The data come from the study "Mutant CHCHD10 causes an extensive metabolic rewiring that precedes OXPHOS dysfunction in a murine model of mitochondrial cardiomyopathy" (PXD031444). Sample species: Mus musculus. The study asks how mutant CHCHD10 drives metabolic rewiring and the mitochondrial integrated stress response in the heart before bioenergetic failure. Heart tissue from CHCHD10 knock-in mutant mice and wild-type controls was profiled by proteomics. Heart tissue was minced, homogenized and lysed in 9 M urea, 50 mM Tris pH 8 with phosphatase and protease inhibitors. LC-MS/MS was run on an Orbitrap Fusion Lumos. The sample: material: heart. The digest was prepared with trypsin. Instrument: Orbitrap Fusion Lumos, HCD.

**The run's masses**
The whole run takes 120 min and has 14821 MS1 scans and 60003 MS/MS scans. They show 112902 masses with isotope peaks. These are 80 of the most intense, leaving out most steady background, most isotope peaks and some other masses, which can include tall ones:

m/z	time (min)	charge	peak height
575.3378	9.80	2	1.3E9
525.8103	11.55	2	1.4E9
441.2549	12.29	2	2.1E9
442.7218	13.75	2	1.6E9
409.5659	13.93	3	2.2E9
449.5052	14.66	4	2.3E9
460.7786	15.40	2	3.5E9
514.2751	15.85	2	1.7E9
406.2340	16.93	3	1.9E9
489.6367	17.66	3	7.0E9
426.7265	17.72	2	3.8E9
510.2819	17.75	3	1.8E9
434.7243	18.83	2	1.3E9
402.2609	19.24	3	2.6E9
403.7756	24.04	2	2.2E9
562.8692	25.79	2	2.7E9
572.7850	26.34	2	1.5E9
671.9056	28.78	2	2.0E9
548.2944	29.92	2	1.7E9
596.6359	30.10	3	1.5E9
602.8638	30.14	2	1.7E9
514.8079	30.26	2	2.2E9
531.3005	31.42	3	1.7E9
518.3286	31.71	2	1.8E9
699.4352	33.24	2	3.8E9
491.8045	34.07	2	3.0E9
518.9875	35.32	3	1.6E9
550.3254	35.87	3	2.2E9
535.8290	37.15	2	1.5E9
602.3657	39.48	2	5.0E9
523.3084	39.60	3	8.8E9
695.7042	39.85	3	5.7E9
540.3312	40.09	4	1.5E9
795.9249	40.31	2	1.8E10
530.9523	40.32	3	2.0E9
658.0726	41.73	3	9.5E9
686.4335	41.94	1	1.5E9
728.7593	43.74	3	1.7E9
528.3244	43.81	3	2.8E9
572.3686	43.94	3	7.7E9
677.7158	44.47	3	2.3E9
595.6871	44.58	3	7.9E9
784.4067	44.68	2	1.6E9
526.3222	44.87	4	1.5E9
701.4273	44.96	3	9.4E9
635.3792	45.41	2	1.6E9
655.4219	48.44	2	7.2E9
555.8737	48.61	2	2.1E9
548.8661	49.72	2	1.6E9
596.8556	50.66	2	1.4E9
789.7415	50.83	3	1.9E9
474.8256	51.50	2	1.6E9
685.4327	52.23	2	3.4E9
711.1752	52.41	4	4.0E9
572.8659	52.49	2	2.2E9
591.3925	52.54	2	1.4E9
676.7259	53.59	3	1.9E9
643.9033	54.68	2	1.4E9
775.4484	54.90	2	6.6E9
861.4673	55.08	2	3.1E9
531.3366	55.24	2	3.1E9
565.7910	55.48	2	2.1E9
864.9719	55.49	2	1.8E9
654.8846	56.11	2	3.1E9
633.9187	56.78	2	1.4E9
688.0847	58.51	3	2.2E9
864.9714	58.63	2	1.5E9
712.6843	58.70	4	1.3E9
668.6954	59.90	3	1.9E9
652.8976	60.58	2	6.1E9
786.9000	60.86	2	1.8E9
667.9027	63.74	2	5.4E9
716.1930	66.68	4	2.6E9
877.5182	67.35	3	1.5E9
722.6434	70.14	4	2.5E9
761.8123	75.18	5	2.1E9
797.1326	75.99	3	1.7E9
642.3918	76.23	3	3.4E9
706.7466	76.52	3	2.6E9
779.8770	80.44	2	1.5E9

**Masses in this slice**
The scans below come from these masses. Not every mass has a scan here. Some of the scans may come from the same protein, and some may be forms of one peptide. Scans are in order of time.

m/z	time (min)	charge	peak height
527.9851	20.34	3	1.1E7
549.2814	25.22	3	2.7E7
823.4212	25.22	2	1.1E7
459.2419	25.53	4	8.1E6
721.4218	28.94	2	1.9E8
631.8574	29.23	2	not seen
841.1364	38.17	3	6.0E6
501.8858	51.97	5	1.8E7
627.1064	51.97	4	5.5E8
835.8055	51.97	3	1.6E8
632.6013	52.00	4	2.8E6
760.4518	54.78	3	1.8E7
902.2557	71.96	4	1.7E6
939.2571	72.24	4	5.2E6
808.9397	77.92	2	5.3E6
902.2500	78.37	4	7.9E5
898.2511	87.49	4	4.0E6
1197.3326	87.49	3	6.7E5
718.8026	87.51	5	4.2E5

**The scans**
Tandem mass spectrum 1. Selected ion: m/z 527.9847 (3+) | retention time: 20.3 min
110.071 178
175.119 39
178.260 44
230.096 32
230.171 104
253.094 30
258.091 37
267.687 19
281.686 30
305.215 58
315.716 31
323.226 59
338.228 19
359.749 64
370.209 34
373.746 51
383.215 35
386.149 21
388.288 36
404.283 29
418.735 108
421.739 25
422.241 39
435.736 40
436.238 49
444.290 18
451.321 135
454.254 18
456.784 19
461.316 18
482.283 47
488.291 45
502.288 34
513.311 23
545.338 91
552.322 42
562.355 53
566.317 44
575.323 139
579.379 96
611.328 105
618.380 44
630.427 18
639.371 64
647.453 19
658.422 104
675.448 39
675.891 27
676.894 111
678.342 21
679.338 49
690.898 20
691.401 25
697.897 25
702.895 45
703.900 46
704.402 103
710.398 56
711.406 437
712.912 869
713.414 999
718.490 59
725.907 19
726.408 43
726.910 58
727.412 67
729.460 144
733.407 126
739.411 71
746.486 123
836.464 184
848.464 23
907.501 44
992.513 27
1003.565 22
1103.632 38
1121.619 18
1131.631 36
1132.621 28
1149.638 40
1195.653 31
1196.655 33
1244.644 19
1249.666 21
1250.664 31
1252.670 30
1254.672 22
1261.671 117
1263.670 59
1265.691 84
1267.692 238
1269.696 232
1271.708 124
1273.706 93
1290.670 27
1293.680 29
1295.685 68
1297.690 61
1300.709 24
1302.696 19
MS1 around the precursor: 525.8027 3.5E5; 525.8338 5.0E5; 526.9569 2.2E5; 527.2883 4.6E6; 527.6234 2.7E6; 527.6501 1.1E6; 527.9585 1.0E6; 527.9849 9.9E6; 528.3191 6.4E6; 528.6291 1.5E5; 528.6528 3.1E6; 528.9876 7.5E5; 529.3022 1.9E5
Possible identities:
1. [+304.2071]-RTIAPC[+57.0215]QK[+304.2071], probability 0.99
Labelled peaks:
y(1): 451.321
y(2): 579.379
y(3): 739.411
y(3)(2+): 370.209
y(4): 836.464
y(4)(2+): 418.735
y(5): 907.501
y(5)(2+): 454.254
b(1): 461.316
b(2)(2+): 281.686
b(3): 675.448
b(3)(2+): 338.228
b(4): 746.486
b(4)(2+): 373.746
b(6): 1003.565
b(6)(2+): 502.288
b(7): 1131.631
b(7)(2+): 566.317
b(2)-17: 545.338
b(3)-17: 658.422
b(4)-17: 729.460
a(3): 647.453
a(4): 718.490
a(7): 1103.632
int PC[+57.0215]Q: 386.149
intact tag: 305.215
Apparently also in the isolation window: [+304.2071]-VVDDHVEVHAR/3 at m/z 527.29, with y(1) 175.119, y(3) 383.215, y(4) 482.283, y(5) 611.328, b(3) 618.380, y(6) 710.398, b(4) 733.407

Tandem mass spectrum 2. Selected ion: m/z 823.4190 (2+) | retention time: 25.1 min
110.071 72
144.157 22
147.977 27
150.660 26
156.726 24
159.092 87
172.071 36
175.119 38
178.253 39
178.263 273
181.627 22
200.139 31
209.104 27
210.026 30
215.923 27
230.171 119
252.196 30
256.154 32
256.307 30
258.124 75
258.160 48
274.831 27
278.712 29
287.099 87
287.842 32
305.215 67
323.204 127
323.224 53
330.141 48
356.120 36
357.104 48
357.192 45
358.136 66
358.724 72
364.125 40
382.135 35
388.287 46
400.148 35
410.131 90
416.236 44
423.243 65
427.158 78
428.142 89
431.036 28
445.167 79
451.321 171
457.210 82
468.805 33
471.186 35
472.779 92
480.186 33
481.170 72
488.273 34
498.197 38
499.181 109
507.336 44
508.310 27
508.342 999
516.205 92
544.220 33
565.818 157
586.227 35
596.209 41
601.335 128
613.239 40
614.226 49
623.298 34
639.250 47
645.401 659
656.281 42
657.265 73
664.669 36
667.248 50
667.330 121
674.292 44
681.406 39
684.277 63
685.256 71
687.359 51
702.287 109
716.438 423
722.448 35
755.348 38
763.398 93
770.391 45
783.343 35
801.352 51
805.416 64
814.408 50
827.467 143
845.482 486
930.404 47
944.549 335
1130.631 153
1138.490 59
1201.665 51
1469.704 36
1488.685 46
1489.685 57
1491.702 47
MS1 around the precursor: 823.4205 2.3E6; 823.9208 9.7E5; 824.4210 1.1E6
Possible identities:
1. ASNGDAWVEAHGK[+304.2071], probability 0.99
Labelled peaks:
y(1): 451.321
y(2): 508.342
y(3): 645.401
y(4): 716.438
y(5): 845.482
y(6): 944.549
y(6)(2+): 472.779
y(7): 1130.631
y(7)(2+): 565.818
y(8): 1201.665
y(8)(2+): 601.335
y(10)(2+): 687.359
b(4): 330.141
b(5): 445.167
b(6): 516.205
b(7): 702.287
b(8): 801.352
b(9): 930.404
b(11): 1138.490
y(5)-18: 827.467
b(5)-18: 427.158
b(5)-17: 428.142
b(6)-18: 498.197
b(6)-17: 499.181
b(7)-18: 684.277
b(7)-17: 685.256
b(8)-18: 783.343
a(7): 674.292
precursor-18(2+): 814.408
int NG: 172.071
int AH: 209.104
int AW: 258.124
int NGD: 287.099
int AWV: 357.192
int NGDA: 358.136
immonium H: 110.071
immonium W: 159.092
intact tag: 305.215

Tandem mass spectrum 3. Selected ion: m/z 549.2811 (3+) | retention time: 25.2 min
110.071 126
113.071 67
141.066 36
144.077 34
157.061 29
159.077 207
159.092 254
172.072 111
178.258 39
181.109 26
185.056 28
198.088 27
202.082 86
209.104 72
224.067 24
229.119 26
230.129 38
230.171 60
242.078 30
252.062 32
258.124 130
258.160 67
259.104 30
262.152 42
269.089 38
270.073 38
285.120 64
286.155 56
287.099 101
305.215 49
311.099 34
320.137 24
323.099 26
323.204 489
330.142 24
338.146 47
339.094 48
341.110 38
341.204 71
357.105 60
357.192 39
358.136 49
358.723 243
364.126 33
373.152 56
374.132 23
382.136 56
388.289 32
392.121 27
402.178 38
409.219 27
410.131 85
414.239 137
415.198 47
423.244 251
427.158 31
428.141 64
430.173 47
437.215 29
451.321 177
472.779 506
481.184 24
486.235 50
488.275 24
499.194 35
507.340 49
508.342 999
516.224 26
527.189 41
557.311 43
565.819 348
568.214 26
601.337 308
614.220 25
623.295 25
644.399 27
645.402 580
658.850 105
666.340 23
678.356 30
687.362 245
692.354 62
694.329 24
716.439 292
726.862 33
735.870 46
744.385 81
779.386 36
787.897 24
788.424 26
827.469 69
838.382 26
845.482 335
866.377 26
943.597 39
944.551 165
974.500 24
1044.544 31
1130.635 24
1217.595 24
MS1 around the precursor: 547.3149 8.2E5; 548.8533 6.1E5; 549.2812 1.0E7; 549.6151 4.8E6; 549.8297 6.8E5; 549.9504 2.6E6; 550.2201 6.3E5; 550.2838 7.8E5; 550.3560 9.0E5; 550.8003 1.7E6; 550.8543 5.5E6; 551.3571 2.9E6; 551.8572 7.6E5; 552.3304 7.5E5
Same neutral mass as scan 2, at another charge and at about the same time. The peaks in common include scan 2's y(4), y(5), y(6), y(6)(2+), y(7), y(7)(2+), y(8)(2+) and y(10)(2+).
Possible identities:
1. ASNGDAWVEAHGK[+304.2071], probability 0.99
Labelled peaks:
y(1): 451.321
y(2): 508.342
y(3): 645.402
y(3)(2+): 323.204
y(4): 716.439
y(4)(2+): 358.723
y(5): 845.482
y(5)(2+): 423.244
y(6): 944.551
y(6)(2+): 472.779
y(7): 1130.635
y(7)(2+): 565.819
y(8)(2+): 601.337
y(9)(2+): 658.850
y(10)(2+): 687.362
y(11)(2+): 744.385
y(12)(2+): 787.897
b(2): 159.077
b(4): 330.142
y(5)-18: 827.469
y(5)-18(2+): 414.239
y(7)-17(2+): 557.311
y(10)-18(2+): 678.356
y(11)-17(2+): 735.870
y(12)-17(2+): 779.386
b(2)-18: 141.066
b(5)-18: 427.158
b(5)-17: 428.141
int NG-28: 144.077
int NG: 172.072
int AH-28: 181.109
int SN: 202.082
int AH: 209.104
int VE: 229.119
int AW-28: 230.129
int AW: 258.124
int WV-28: 258.160
int SNG: 259.104
int WV: 286.155
int NGD: 287.099
int EAH-18: 320.137
int EAH: 338.146
int AWV: 357.192
int NGDA: 358.136
int DAW: 373.152
int SNGD: 374.132
int WVE: 415.198
int GDAW: 430.173
int VEAH: 437.215
int AWVE: 486.235
immonium H: 110.071
immonium W: 159.092
intact tag: 305.215

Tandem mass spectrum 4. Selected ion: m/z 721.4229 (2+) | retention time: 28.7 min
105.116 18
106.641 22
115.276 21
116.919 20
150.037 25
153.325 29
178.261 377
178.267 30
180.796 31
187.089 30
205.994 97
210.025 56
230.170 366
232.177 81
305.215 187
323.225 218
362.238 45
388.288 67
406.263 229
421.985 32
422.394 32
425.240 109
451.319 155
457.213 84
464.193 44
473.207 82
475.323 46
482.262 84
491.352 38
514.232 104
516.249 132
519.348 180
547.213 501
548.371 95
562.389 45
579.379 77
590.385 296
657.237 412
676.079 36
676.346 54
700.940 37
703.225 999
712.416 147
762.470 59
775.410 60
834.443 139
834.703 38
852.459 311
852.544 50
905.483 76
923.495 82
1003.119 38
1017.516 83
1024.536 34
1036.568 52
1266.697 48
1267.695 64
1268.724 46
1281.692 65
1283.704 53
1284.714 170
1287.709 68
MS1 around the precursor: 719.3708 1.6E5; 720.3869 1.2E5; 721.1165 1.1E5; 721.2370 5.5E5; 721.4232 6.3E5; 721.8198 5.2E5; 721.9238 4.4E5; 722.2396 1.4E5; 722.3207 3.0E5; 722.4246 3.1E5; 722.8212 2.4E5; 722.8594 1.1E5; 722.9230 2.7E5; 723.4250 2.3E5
Possible identities:
1. [+304.2071]-TIAP[+15.9949]C[+57.0215]QK[+304.2071], probability 0.90
Labelled peaks:
y(1): 451.319
y(2): 579.379
y(4): 852.459
y(5): 923.495
b(1): 406.263
b(2): 519.348
b(3): 590.385
y(4)-18: 834.443
a(2): 491.352
a(3): 562.389
precursor-18(2+): 712.416
intact tag: 305.215

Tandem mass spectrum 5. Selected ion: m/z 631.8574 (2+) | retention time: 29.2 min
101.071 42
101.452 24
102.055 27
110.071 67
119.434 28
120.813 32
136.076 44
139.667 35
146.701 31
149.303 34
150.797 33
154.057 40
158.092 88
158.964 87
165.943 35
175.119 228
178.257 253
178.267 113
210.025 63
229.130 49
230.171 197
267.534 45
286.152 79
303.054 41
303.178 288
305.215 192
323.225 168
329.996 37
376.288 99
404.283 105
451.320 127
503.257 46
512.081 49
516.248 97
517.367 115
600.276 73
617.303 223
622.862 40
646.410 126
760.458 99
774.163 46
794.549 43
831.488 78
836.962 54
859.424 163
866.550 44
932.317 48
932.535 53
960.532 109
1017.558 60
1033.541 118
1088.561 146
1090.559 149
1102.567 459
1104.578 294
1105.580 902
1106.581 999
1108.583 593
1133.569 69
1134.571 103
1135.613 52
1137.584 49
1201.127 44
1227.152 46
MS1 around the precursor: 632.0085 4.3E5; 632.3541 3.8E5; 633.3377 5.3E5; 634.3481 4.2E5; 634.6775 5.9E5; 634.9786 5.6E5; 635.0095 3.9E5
Possible identities:
1. [+304.2071]-VLENAEGAR, probability 0.99
Labelled peaks:
y(1): 175.119
y(3): 303.178
y(5): 503.257
y(6): 617.303
y(8): 859.424
b(1): 404.283
b(2): 517.367
b(3): 646.410
b(4): 760.458
b(5): 831.488
b(6): 960.532
b(7): 1017.558
y(1)-17: 158.092
y(2)-17: 229.130
y(3)-17: 286.152
y(6)-17: 600.276
a(1): 376.288
a(6): 932.535
immonium E: 102.055
intact tag: 305.215

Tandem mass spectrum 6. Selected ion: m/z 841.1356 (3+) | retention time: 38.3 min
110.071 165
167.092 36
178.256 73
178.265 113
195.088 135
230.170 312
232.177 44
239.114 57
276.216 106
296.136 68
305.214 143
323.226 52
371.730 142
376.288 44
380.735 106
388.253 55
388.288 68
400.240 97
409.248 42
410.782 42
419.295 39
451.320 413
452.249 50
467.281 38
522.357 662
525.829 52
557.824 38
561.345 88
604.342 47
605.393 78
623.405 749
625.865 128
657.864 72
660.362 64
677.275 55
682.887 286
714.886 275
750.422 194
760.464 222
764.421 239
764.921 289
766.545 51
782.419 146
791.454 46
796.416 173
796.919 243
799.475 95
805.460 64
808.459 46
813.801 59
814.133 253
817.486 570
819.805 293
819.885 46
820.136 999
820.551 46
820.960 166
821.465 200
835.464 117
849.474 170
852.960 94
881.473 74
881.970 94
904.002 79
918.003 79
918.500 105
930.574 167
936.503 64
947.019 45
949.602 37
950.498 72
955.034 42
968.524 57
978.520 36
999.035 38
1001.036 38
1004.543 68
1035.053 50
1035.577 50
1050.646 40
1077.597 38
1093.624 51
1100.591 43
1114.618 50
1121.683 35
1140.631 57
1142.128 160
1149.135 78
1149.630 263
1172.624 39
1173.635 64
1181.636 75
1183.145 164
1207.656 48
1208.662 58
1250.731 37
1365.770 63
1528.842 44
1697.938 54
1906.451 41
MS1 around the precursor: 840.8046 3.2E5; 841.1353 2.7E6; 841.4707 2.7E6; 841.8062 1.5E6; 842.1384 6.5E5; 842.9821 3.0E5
Possible identities:
1. [+304.2071]-M[+15.9949]K[+304.2071]ETAENYLGHTAK[+304.2071], probability 0.99
Labelled peaks:
y(1): 451.320
y(2): 522.357
y(3): 623.405
y(4): 760.464
y(4)(2+): 380.735
y(5): 817.486
y(5)(2+): 409.248
y(6): 930.574
y(7): 1093.624
y(8)(2+): 604.342
y(13)(2+): 1035.577
b(1): 452.249
b(4)(2+): 557.824
b(6)(2+): 657.864
b(7)(2+): 714.886
b(8)(2+): 796.416
b(9)(2+): 852.960
b(10)(2+): 881.473
y(3)-18: 605.393
y(4)-18(2+): 371.730
y(5)-18: 799.475
y(5)-18(2+): 400.240
b(2)-64: 820.551
b(3)-64: 949.602
b(4)-64: 1050.646
b(5)-64: 1121.683
b(6)-64: 1250.731
b(10)-64: 1697.938
precursor-64(3+): 819.805
precursor-17(3+): 835.464
int GHT: 296.136
immonium H: 110.071
intact tag: 305.214
b(8)(2+)+i: 796.919
b(10)(2+)+i: 881.970

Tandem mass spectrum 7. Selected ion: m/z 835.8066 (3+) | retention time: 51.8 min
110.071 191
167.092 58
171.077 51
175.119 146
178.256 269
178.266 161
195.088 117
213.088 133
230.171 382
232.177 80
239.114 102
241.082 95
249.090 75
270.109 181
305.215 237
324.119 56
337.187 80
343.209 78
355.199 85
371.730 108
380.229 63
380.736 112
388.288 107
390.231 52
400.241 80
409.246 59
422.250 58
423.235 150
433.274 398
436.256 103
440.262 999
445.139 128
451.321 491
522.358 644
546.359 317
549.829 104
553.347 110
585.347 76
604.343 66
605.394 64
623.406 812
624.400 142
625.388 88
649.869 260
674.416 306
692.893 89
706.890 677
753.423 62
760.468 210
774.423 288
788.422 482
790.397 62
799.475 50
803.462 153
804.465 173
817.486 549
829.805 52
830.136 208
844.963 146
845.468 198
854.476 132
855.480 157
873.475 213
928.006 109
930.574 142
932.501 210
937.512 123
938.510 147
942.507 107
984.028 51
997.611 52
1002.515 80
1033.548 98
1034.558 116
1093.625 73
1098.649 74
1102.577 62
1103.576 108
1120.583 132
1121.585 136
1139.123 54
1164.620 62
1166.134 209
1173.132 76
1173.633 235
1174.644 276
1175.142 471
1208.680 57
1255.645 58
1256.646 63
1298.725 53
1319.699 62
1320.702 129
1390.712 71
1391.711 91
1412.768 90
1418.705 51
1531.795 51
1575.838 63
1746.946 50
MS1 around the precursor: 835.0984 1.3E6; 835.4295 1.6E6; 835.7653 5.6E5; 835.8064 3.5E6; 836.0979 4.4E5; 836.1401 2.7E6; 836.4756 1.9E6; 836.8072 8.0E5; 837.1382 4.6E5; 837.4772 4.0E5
Relative to scan 6, this peptide measures about 15.99 Da lighter. Shared peaks include scan 6's y(3), y(4), y(4)(2+), y(5), y(5)(2+), y(6), y(7) and y(8)(2+). Shifted by that mass, divided by the ion's charge: scan 6's b(1) to 436.256, b(4)(2+) to 549.829, b(6)(2+) to 649.869, b(7)(2+) to 706.890, b(8)(2+) to 788.422.
Possible identities:
1. [+304.2071]-MK[+304.2071]ETAENYLGHTAK[+304.2071], probability 0.99
Labelled peaks:
y(1): 451.321
y(2): 522.358
y(3): 623.406
y(4): 760.468
y(4)(2+): 380.736
y(5): 817.486
y(5)(2+): 409.246
y(6): 930.574
y(7): 1093.625
y(8)(2+): 604.343
b(1): 436.256
b(3): 997.611
b(4): 1098.649
b(4)(2+): 549.829
b(5)(2+): 585.347
b(6): 1298.725
b(6)(2+): 649.869
b(7): 1412.768
b(7)(2+): 706.890
b(8): 1575.838
b(8)(2+): 788.422
b(9)(2+): 844.963
b(10)(2+): 873.475
y(3)-18: 605.394
y(4)-18(2+): 371.730
y(5)-18: 799.475
y(5)-18(2+): 400.241
y(9)-17: 1319.699
precursor-18(3+): 829.805
precursor-17(3+): 830.136
immonium H: 110.071
intact tag: 305.215
b(9)(2+)+i: 845.468
Apparently also in the isolation window: [+304.2071]-QLQEETSPDGIM[+15.9949]TEALPPAR/3 at m/z 835.10, with y(1) 175.119, y(3) 343.209, y(4) 440.262, b(2) 546.359, y(5) 553.347, b(3) 674.416, y(7) 753.423, b(4) 803.462, y(8) 854.476, b(5) 932.501, b(6) 1033.548, b(7) 1120.583

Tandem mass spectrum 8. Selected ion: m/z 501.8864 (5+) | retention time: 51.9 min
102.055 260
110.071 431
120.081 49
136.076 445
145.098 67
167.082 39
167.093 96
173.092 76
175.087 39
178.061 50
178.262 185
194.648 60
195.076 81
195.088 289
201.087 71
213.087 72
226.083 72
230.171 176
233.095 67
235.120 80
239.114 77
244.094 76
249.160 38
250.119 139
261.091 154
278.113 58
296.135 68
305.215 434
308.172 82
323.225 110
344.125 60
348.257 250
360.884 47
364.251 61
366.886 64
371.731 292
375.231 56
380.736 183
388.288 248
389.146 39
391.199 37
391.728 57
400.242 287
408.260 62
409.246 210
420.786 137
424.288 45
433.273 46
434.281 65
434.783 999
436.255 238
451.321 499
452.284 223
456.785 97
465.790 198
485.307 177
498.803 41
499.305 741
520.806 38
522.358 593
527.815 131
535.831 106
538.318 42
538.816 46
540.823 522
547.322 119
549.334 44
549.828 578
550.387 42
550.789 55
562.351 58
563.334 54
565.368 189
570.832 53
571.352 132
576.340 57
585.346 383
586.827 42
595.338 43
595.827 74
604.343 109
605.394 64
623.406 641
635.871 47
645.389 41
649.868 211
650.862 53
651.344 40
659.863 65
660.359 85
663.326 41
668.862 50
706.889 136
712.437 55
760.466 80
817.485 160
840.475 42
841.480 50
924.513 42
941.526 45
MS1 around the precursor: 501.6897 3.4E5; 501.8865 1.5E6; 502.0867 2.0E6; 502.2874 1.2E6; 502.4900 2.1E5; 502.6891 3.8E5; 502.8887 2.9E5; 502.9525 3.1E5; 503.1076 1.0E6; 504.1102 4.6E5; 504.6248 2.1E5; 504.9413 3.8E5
Same neutral mass as scan 7, in a different charge state and at about the same time. The peaks in common include that scan's y(1), y(2), y(3), y(4), y(4)(2+), y(5), y(5)(2+) and y(8)(2+).
Possible identities:
1. [+304.2071]-MK[+304.2071]ETAENYLGHTAK[+304.2071], probability 0.99
Labelled peaks:
y(1): 451.321
y(2): 522.358
y(3): 623.406
y(4): 760.466
y(4)(2+): 380.736
y(5): 817.485
y(5)(2+): 409.246
y(6)(2+): 465.790
y(7)(2+): 547.322
y(8)(2+): 604.343
y(9)(2+): 668.862
b(1): 436.255
b(2)(2+): 434.783
b(3)(2+): 499.305
b(4)(2+): 549.828
b(5)(2+): 585.346
b(6)(2+): 649.868
b(7)(2+): 706.889
y(3)-18: 605.394
y(4)-18(2+): 371.731
y(5)-18(2+): 400.242
y(6)-18(2+): 456.785
y(7)-18(2+): 538.318
y(8)-18(2+): 595.338
y(8)-17(2+): 595.827
y(9)-18(2+): 659.863
b(4)-18(2+): 540.823
b(5)-18(2+): 576.340
a(1): 408.260
int TA-28: 145.098
int GH-28: 167.093
int TA: 173.092
int GH: 195.088
int AE: 201.087
int EN-18: 226.083
int HT: 239.114
int EN: 244.094
int NY-28: 250.119
int NY: 278.113
int GHT: 296.135
int LGH: 308.172
int NYL: 391.199
int K[+304.2071]E: 562.351
immonium E: 102.055
immonium H: 110.071
immonium Y: 136.076
intact tag: 305.215
y(7)-18(2+)+i: 538.816
y(9)-18(2+)+i: 660.359

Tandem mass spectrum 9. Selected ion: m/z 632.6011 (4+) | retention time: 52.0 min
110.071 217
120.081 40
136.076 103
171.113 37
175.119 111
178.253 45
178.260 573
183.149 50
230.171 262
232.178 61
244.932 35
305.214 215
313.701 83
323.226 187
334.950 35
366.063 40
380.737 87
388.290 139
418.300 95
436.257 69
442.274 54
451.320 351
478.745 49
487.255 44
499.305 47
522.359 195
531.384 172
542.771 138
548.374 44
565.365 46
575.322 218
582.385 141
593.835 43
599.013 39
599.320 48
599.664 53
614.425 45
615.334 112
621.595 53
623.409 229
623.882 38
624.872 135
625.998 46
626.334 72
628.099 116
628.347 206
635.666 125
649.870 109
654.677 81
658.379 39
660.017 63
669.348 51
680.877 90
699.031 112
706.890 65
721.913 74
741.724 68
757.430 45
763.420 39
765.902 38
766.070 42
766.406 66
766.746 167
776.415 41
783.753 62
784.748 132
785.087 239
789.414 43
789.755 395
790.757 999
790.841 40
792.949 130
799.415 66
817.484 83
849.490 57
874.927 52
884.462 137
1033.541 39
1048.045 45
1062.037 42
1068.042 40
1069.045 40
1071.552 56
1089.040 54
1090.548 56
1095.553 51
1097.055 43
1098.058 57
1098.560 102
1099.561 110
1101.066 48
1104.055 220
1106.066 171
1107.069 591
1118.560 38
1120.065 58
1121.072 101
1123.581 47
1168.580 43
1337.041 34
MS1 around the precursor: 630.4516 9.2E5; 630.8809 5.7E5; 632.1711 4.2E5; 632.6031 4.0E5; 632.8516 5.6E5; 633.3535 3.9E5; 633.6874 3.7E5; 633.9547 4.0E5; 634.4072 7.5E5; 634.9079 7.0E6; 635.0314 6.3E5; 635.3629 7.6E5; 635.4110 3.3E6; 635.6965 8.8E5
Possible identities: no confident match

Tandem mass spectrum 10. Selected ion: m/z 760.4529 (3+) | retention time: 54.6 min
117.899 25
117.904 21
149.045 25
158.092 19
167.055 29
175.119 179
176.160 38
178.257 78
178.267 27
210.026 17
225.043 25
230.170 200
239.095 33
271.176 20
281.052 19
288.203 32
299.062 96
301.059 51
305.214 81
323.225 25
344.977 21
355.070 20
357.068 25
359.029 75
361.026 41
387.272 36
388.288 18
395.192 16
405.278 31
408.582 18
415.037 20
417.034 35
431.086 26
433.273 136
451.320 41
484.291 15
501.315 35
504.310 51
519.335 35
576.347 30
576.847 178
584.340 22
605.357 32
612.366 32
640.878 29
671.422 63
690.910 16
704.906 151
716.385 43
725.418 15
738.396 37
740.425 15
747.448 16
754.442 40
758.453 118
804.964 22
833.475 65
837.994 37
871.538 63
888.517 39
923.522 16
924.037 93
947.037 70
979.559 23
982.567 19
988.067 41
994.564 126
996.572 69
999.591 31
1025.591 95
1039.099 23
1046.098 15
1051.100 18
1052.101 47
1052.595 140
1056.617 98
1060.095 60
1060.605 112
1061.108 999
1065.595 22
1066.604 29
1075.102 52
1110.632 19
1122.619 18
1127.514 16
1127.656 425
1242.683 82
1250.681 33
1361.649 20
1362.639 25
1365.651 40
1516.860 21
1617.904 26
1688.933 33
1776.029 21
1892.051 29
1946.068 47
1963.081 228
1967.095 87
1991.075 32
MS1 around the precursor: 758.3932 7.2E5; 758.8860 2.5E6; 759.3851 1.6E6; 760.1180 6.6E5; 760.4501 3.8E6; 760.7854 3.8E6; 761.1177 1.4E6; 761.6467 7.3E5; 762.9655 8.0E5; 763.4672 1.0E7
Possible identities:
1. [+304.2071]-QATK[+304.2071]DAGQISGLNVLR, probability 0.99
Labelled peaks:
y(1): 175.119
y(2): 288.203
y(3): 387.272
y(4): 501.315
y(6): 671.422
y(7): 758.453
y(8): 871.538
y(9): 999.591
y(10): 1056.617
y(11): 1127.656
y(12): 1242.683
y(13)(2+): 837.994
y(14): 1776.029
y(14)(2+): 888.517
y(15)(2+): 924.037
b(1): 433.273
b(2): 504.310
b(3): 605.357
b(4)(2+): 519.335
b(5)(2+): 576.847
b(6)(2+): 612.366
b(7)(2+): 640.878
b(8)(2+): 704.906
b(10)(2+): 804.964
b(11)(2+): 833.475
b(13)(2+): 947.037
b(14)(2+): 996.572
y(1)-17: 158.092
y(2)-17: 271.176
y(4)-17: 484.291
y(9)-17: 982.567
y(11)-17: 1110.632
b(14)-17(2+): 988.067
a(1): 405.278
precursor-18(3+): 754.442
intact tag: 305.214

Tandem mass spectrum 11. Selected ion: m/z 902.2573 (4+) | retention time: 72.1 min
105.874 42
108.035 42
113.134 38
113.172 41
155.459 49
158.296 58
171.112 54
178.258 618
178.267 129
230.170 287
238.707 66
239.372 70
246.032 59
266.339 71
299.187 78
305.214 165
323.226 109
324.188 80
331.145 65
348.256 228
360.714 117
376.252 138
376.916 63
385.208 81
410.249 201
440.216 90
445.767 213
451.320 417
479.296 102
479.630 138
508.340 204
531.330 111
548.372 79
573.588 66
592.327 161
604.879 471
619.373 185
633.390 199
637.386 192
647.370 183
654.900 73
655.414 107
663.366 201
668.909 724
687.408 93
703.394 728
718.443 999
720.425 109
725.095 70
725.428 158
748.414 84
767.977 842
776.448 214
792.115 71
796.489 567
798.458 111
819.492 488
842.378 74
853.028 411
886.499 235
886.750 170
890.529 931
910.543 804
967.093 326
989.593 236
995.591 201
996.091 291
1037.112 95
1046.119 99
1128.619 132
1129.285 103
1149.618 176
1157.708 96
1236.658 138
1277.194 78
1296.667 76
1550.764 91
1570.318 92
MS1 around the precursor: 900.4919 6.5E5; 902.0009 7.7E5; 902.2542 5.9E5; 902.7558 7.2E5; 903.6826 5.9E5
Possible identities:
1. [+304.2071]-ASEAIK[+304.2071]GAVVGIDLGTTNSC[+57.0215]VAVM[+15.9949]EGK[+304.2071], probability 0.90
Labelled peaks:
y(1): 451.320
y(2): 508.340
y(3): 637.386
b(1): 376.252
b(3): 592.327
b(4): 663.366
b(5): 776.448
b(6)(2+): 604.879
b(7)(2+): 633.390
b(8)(2+): 668.909
b(9)(2+): 718.443
b(10)(2+): 767.977
b(11)(2+): 796.489
b(12)(2+): 853.028
b(13)(2+): 910.543
b(14)(2+): 967.093
b(15)(2+): 995.591
b(16)(2+): 1046.119
b(20)(2+): 1277.194
y(3)-18: 619.373
y(4)-64: 720.425
y(5)-64: 819.492
y(6)-64: 890.529
y(7)-64: 989.593
y(9)-64: 1236.658
b(16)-18(2+): 1037.112
a(1): 348.256
int AV: 171.112
int C[+57.0215]VA: 331.145
int VGID: 385.208
intact tag: 305.214
b(15)(2+)+i: 996.091

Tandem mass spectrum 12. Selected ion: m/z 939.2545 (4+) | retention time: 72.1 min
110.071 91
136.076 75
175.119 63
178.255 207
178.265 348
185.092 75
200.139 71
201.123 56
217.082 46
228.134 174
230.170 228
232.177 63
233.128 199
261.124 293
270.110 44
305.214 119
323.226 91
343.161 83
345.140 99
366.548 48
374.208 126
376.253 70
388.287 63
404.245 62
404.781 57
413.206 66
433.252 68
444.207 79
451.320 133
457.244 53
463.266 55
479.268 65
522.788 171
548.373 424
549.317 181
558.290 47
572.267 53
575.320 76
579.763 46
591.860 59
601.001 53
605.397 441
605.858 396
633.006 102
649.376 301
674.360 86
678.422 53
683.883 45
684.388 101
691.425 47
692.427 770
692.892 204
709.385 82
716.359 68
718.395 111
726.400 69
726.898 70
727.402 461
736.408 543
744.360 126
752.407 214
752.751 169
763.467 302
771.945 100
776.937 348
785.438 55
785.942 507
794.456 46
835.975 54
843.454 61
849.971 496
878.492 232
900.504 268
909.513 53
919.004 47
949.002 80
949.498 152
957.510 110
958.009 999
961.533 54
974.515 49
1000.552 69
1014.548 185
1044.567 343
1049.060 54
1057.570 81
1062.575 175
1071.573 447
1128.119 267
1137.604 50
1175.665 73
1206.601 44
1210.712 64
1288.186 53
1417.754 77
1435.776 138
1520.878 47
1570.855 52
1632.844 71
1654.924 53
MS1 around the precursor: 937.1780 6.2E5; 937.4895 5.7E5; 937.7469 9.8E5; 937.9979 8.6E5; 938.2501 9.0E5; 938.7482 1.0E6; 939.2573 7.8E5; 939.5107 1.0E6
Possible identities:
1. [+304.2071]-AK[+304.2071]C[+57.0215]ELSSSVQTDINLPYLTM[+15.9949]DASGPK[+304.2071], probability 0.99
Labelled peaks:
y(1): 451.320
y(2): 548.373
y(3): 605.397
y(4): 692.427
y(5): 763.467
y(6): 878.492
b(1): 376.253
b(2)(2+): 404.781
b(4)(2+): 549.317
b(5): 1210.712
b(5)(2+): 605.858
b(6)(2+): 649.376
b(7)(2+): 692.892
b(8)(2+): 736.408
b(9)(2+): 785.942
b(10)(2+): 849.971
b(12)(2+): 958.009
b(13)(2+): 1014.548
b(14)(2+): 1071.573
b(15)(2+): 1128.119
y(7)-64: 961.533
y(9)-64: 1175.665
y(11)-64: 1435.776
b(7)-18(2+): 683.883
b(8)-18(2+): 727.402
b(9)-18(2+): 776.937
b(12)-18(2+): 949.002
b(12)-17(2+): 949.498
b(14)-18(2+): 1062.575
int VQ-28: 200.139
int LS: 201.123
int TD: 217.082
int VQ: 228.134
int PY-28: 233.128
int PY: 261.124
int DIN: 343.161
int QTD: 345.140
int LPY: 374.208
int VQTD: 444.207
immonium Y: 136.076
intact tag: 305.214

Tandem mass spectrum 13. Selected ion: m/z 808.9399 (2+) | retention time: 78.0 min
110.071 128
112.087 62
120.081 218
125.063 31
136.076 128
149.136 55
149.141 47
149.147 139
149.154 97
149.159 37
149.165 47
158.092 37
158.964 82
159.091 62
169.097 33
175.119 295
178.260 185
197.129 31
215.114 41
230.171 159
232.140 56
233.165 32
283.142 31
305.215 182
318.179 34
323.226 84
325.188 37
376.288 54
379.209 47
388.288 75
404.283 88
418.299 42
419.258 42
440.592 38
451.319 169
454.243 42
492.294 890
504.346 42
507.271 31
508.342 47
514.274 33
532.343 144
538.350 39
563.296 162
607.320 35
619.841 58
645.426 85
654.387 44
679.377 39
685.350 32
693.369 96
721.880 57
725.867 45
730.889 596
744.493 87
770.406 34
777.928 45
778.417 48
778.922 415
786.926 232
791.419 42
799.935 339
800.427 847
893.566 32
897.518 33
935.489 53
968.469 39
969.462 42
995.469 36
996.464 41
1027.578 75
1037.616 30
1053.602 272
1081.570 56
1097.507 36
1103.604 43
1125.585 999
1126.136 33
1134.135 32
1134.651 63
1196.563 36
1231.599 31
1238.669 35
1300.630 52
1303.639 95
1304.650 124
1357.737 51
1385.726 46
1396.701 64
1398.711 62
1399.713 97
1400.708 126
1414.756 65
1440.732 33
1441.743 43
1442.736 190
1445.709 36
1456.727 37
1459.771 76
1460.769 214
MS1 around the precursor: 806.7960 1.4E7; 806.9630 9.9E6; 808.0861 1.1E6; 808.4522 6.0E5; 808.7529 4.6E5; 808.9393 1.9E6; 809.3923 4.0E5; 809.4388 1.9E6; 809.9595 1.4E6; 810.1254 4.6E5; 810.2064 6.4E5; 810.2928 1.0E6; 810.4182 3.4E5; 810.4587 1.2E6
Possible identities: no peptide assigned

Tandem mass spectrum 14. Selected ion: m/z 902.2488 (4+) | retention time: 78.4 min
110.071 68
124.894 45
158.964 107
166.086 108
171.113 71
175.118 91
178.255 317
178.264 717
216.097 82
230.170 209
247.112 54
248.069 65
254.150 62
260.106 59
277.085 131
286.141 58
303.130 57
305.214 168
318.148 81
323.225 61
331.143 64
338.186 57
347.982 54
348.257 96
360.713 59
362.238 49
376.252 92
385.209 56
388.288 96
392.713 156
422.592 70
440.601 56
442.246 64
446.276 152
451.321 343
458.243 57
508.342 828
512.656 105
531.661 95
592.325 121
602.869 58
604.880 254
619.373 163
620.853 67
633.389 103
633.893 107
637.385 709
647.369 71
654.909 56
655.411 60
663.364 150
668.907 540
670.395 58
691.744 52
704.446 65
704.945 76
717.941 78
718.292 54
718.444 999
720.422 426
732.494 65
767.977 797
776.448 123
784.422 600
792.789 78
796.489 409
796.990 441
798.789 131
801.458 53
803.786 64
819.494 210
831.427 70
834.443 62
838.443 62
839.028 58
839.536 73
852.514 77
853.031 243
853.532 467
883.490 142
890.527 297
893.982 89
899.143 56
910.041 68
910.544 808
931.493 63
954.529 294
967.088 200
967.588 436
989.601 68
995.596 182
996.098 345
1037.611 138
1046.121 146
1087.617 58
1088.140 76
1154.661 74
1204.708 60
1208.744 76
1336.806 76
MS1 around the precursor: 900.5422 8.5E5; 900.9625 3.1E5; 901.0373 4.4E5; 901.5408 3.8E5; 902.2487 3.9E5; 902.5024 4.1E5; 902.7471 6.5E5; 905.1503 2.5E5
The same precursor as scan 11, but 6 min later. Shared peaks include that scan's b(12)(2+), b(13)(2+), b(14)(2+), b(15)(2+), b(16)(2+), y(1), y(2) and y(3).
Possible identities:
1. [+304.2071]-ASEAIK[+304.2071]GAVVGIDLGTTNSC[+57.0215]VAVM[+15.9949]EGK[+304.2071], probability 0.99
Labelled peaks:
y(1): 451.321
y(2): 508.342
y(3): 637.385
y(4): 784.422
y(4)(2+): 392.713
y(5): 883.490
y(5)(2+): 442.246
y(6): 954.529
b(1): 376.252
b(3): 592.325
b(4): 663.364
b(5): 776.448
b(6): 1208.744
b(6)(2+): 604.880
b(7)(2+): 633.389
b(8): 1336.806
b(8)(2+): 668.907
b(9)(2+): 718.444
b(10)(2+): 767.977
b(11)(2+): 796.489
b(12)(2+): 853.031
b(13)(2+): 910.544
b(14)(2+): 967.088
b(15)(2+): 995.596
b(16)(2+): 1046.121
y(3)-18: 619.373
y(4)-64: 720.422
y(4)-64(2+): 360.713
y(5)-64: 819.494
y(6)-64: 890.527
y(7)-64: 989.601
b(16)-17(2+): 1037.611
b(17)-17(2+): 1088.140
a(1): 348.257
int AV: 171.113
int TN: 216.097
int VM[+15.9949]: 247.112
int SC[+57.0215]: 248.069
int C[+57.0215]V: 260.106
int M[+15.9949]E: 277.085
int GID: 286.141
int TNS: 303.130
int AVM[+15.9949]: 318.148
int C[+57.0215]VA: 331.143
int VGID: 385.209
intact tag: 305.214
b(7)(2+)+i: 633.893
b(11)(2+)+i: 796.990
b(12)(2+)+i: 853.532
b(14)(2+)+i: 967.588
b(15)(2+)+i: 996.098

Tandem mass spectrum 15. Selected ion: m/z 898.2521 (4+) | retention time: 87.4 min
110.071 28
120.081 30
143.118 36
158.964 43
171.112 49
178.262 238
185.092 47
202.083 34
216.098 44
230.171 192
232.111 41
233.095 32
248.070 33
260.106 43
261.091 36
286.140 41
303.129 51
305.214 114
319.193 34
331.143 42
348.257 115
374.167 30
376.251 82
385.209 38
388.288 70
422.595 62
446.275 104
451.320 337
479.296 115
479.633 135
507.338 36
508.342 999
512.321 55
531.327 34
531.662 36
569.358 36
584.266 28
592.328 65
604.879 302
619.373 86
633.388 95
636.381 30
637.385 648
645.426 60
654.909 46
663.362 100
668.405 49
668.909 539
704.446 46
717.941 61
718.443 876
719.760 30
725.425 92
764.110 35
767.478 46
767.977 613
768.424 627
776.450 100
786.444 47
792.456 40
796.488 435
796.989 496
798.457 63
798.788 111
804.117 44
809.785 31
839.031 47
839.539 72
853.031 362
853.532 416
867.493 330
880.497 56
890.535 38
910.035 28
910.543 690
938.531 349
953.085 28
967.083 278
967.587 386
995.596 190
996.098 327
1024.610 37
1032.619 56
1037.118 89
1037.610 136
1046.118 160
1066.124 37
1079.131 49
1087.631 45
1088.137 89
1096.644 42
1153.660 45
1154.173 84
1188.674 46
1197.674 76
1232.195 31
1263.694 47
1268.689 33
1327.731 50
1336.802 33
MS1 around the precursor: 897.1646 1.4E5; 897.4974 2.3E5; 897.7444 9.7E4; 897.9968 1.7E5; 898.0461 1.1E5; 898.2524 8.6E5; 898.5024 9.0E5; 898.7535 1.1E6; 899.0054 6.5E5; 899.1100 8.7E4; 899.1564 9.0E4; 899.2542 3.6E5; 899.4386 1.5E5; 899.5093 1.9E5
Compared with scan 14, this peptide measures about 15.99 Da lighter. Recurring here: scan 14's b(12)(2+), b(13)(2+), b(14)(2+), b(15)(2+), b(16)(2+), y(1), y(2) and y(3). Moved by the same mass: scan 14's y(4) to 768.424, y(5) to 867.493, y(6) to 938.531.
Possible identities:
1. [+304.2071]-ASEAIK[+304.2071]GAVVGIDLGTTNSC[+57.0215]VAVMEGK[+304.2071], probability 0.99
Labelled peaks:
y(1): 451.320
y(2): 508.342
y(3): 637.385
y(3)(2+): 319.193
y(4): 768.424
y(5): 867.493
y(6): 938.531
b(1): 376.251
b(3): 592.328
b(4): 663.362
b(5): 776.450
b(6)(2+): 604.879
b(7)(2+): 633.388
b(8): 1336.802
b(8)(2+): 668.909
b(9)(2+): 718.443
b(10)(2+): 767.977
b(11)(2+): 796.488
b(12)(2+): 853.031
b(13)(2+): 910.543
b(14)(2+): 967.083
b(15)(2+): 995.596
b(16)(2+): 1046.118
b(17)(2+): 1096.644
b(18)(2+): 1153.660
y(3)-18: 619.373
b(16)-18(2+): 1037.118
b(17)-18(2+): 1087.631
b(17)-17(2+): 1088.137
b(19)-17(2+): 1188.674
b(20)-17(2+): 1268.689
a(1): 348.257
int AV-28: 143.118
int AV: 171.112
int NS: 202.083
int TN: 216.098
int C[+57.0215]V-28: 232.111
int ME-28: 233.095
int SC[+57.0215]: 248.070
int C[+57.0215]V: 260.106
int ME: 261.091
int GID: 286.140
int TNS: 303.129
int C[+57.0215]VA: 331.143
int GTTN: 374.167
int VGID: 385.209
intact tag: 305.214
b(11)(2+)+i: 796.989
b(12)(2+)+i: 853.532
b(14)(2+)+i: 967.587
b(15)(2+)+i: 996.098

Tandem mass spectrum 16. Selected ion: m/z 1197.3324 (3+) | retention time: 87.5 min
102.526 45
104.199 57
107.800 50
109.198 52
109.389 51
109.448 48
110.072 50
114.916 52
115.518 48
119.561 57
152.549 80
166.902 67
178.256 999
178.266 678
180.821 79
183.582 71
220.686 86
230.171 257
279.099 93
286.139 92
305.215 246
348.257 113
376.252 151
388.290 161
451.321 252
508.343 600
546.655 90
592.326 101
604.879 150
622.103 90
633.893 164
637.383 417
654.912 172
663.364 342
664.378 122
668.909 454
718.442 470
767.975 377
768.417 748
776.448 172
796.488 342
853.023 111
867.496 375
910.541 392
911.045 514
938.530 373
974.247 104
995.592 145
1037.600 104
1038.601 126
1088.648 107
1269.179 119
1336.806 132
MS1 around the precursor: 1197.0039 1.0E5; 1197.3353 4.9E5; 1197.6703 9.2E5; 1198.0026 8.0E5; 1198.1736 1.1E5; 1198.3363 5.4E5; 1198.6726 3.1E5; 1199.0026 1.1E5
Same neutral mass as scan 15, at another charge and at about the same time. Recurring here: that scan's b(13)(2+), b(15)(2+), y(1), y(2), y(3), y(4), y(5) and y(6).
Possible identities:
1. [+304.2071]-ASEAIK[+304.2071]GAVVGIDLGTTNSC[+57.0215]VAVMEGK[+304.2071], probability 0.99
Labelled peaks:
y(1): 451.321
y(2): 508.343
y(3): 637.383
y(4): 768.417
y(5): 867.496
y(6): 938.530
y(7): 1037.600
b(1): 376.252
b(3): 592.326
b(4): 663.364
b(5): 776.448
b(6)(2+): 604.879
b(8): 1336.806
b(8)(2+): 668.909
b(9)(2+): 718.442
b(10)(2+): 767.975
b(11)(2+): 796.488
b(12)(2+): 853.023
b(13)(2+): 910.541
b(15)(2+): 995.592
a(1): 348.257
int GID: 286.139
intact tag: 305.215
b(13)(2+)+i: 911.045
y(7)+i: 1038.601

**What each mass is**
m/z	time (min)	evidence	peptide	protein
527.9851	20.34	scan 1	[+304.2071]-RTIAPC[+57.0215]QK[+304.2071]	Hspa9
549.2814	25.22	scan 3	ASNGDAWVEAHGK[+304.2071]	Hspa9
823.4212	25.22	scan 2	ASNGDAWVEAHGK[+304.2071]	Hspa9
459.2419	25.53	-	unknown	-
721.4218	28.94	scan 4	[+304.2071]-TIAP[+15.9949]C[+57.0215]QK[+304.2071]	Hspa9
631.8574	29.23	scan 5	[+304.2071]-VLENAEGAR	Hspa9
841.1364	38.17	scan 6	[+304.2071]-M[+15.9949]K[+304.2071]ETAENYLGHTAK[+304.2071]	Hspa9
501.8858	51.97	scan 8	[+304.2071]-MK[+304.2071]ETAENYLGHTAK[+304.2071]	Hspa9
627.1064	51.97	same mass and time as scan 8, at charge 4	[+304.2071]-MK[+304.2071]ETAENYLGHTAK[+304.2071]	Hspa9
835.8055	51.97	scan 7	[+304.2071]-MK[+304.2071]ETAENYLGHTAK[+304.2071]	Hspa9
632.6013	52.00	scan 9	unknown	-
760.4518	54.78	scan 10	[+304.2071]-QATK[+304.2071]DAGQISGLNVLR	Hspa9
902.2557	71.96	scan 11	[+304.2071]-ASEAIK[+304.2071]GAVVGIDLGTTNSC[+57.0215]VAVM[+15.9949]EGK[+304.2071]	Hspa9
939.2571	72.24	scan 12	[+304.2071]-AK[+304.2071]C[+57.0215]ELSSSVQTDINLPYLTM[+15.9949]DASGPK[+304.2071]	Hspa9
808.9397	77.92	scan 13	unknown	-
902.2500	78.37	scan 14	[+304.2071]-ASEAIK[+304.2071]GAVVGIDLGTTNSC[+57.0215]VAVM[+15.9949]EGK[+304.2071]	Hspa9
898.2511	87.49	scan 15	[+304.2071]-ASEAIK[+304.2071]GAVVGIDLGTTNSC[+57.0215]VAVMEGK[+304.2071]	Hspa9
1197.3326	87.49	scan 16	[+304.2071]-ASEAIK[+304.2071]GAVVGIDLGTTNSC[+57.0215]VAVMEGK[+304.2071]	Hspa9
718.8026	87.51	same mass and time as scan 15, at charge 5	[+304.2071]-ASEAIK[+304.2071]GAVVGIDLGTTNSC[+57.0215]VAVMEGK[+304.2071]	Hspa9

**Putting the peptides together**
- Scans 1, 2, 3, 4, 5, 6, 7, 8, 10, 11, 12, 14, 15 and 16: 8 peptides of Stress-70 protein, mitochondrial (Hspa9, P38647). These scans cover residues 47-73, 77-85, 147-159, 174-187, 203-218, 315-340 and 361-368 of its 679 residues.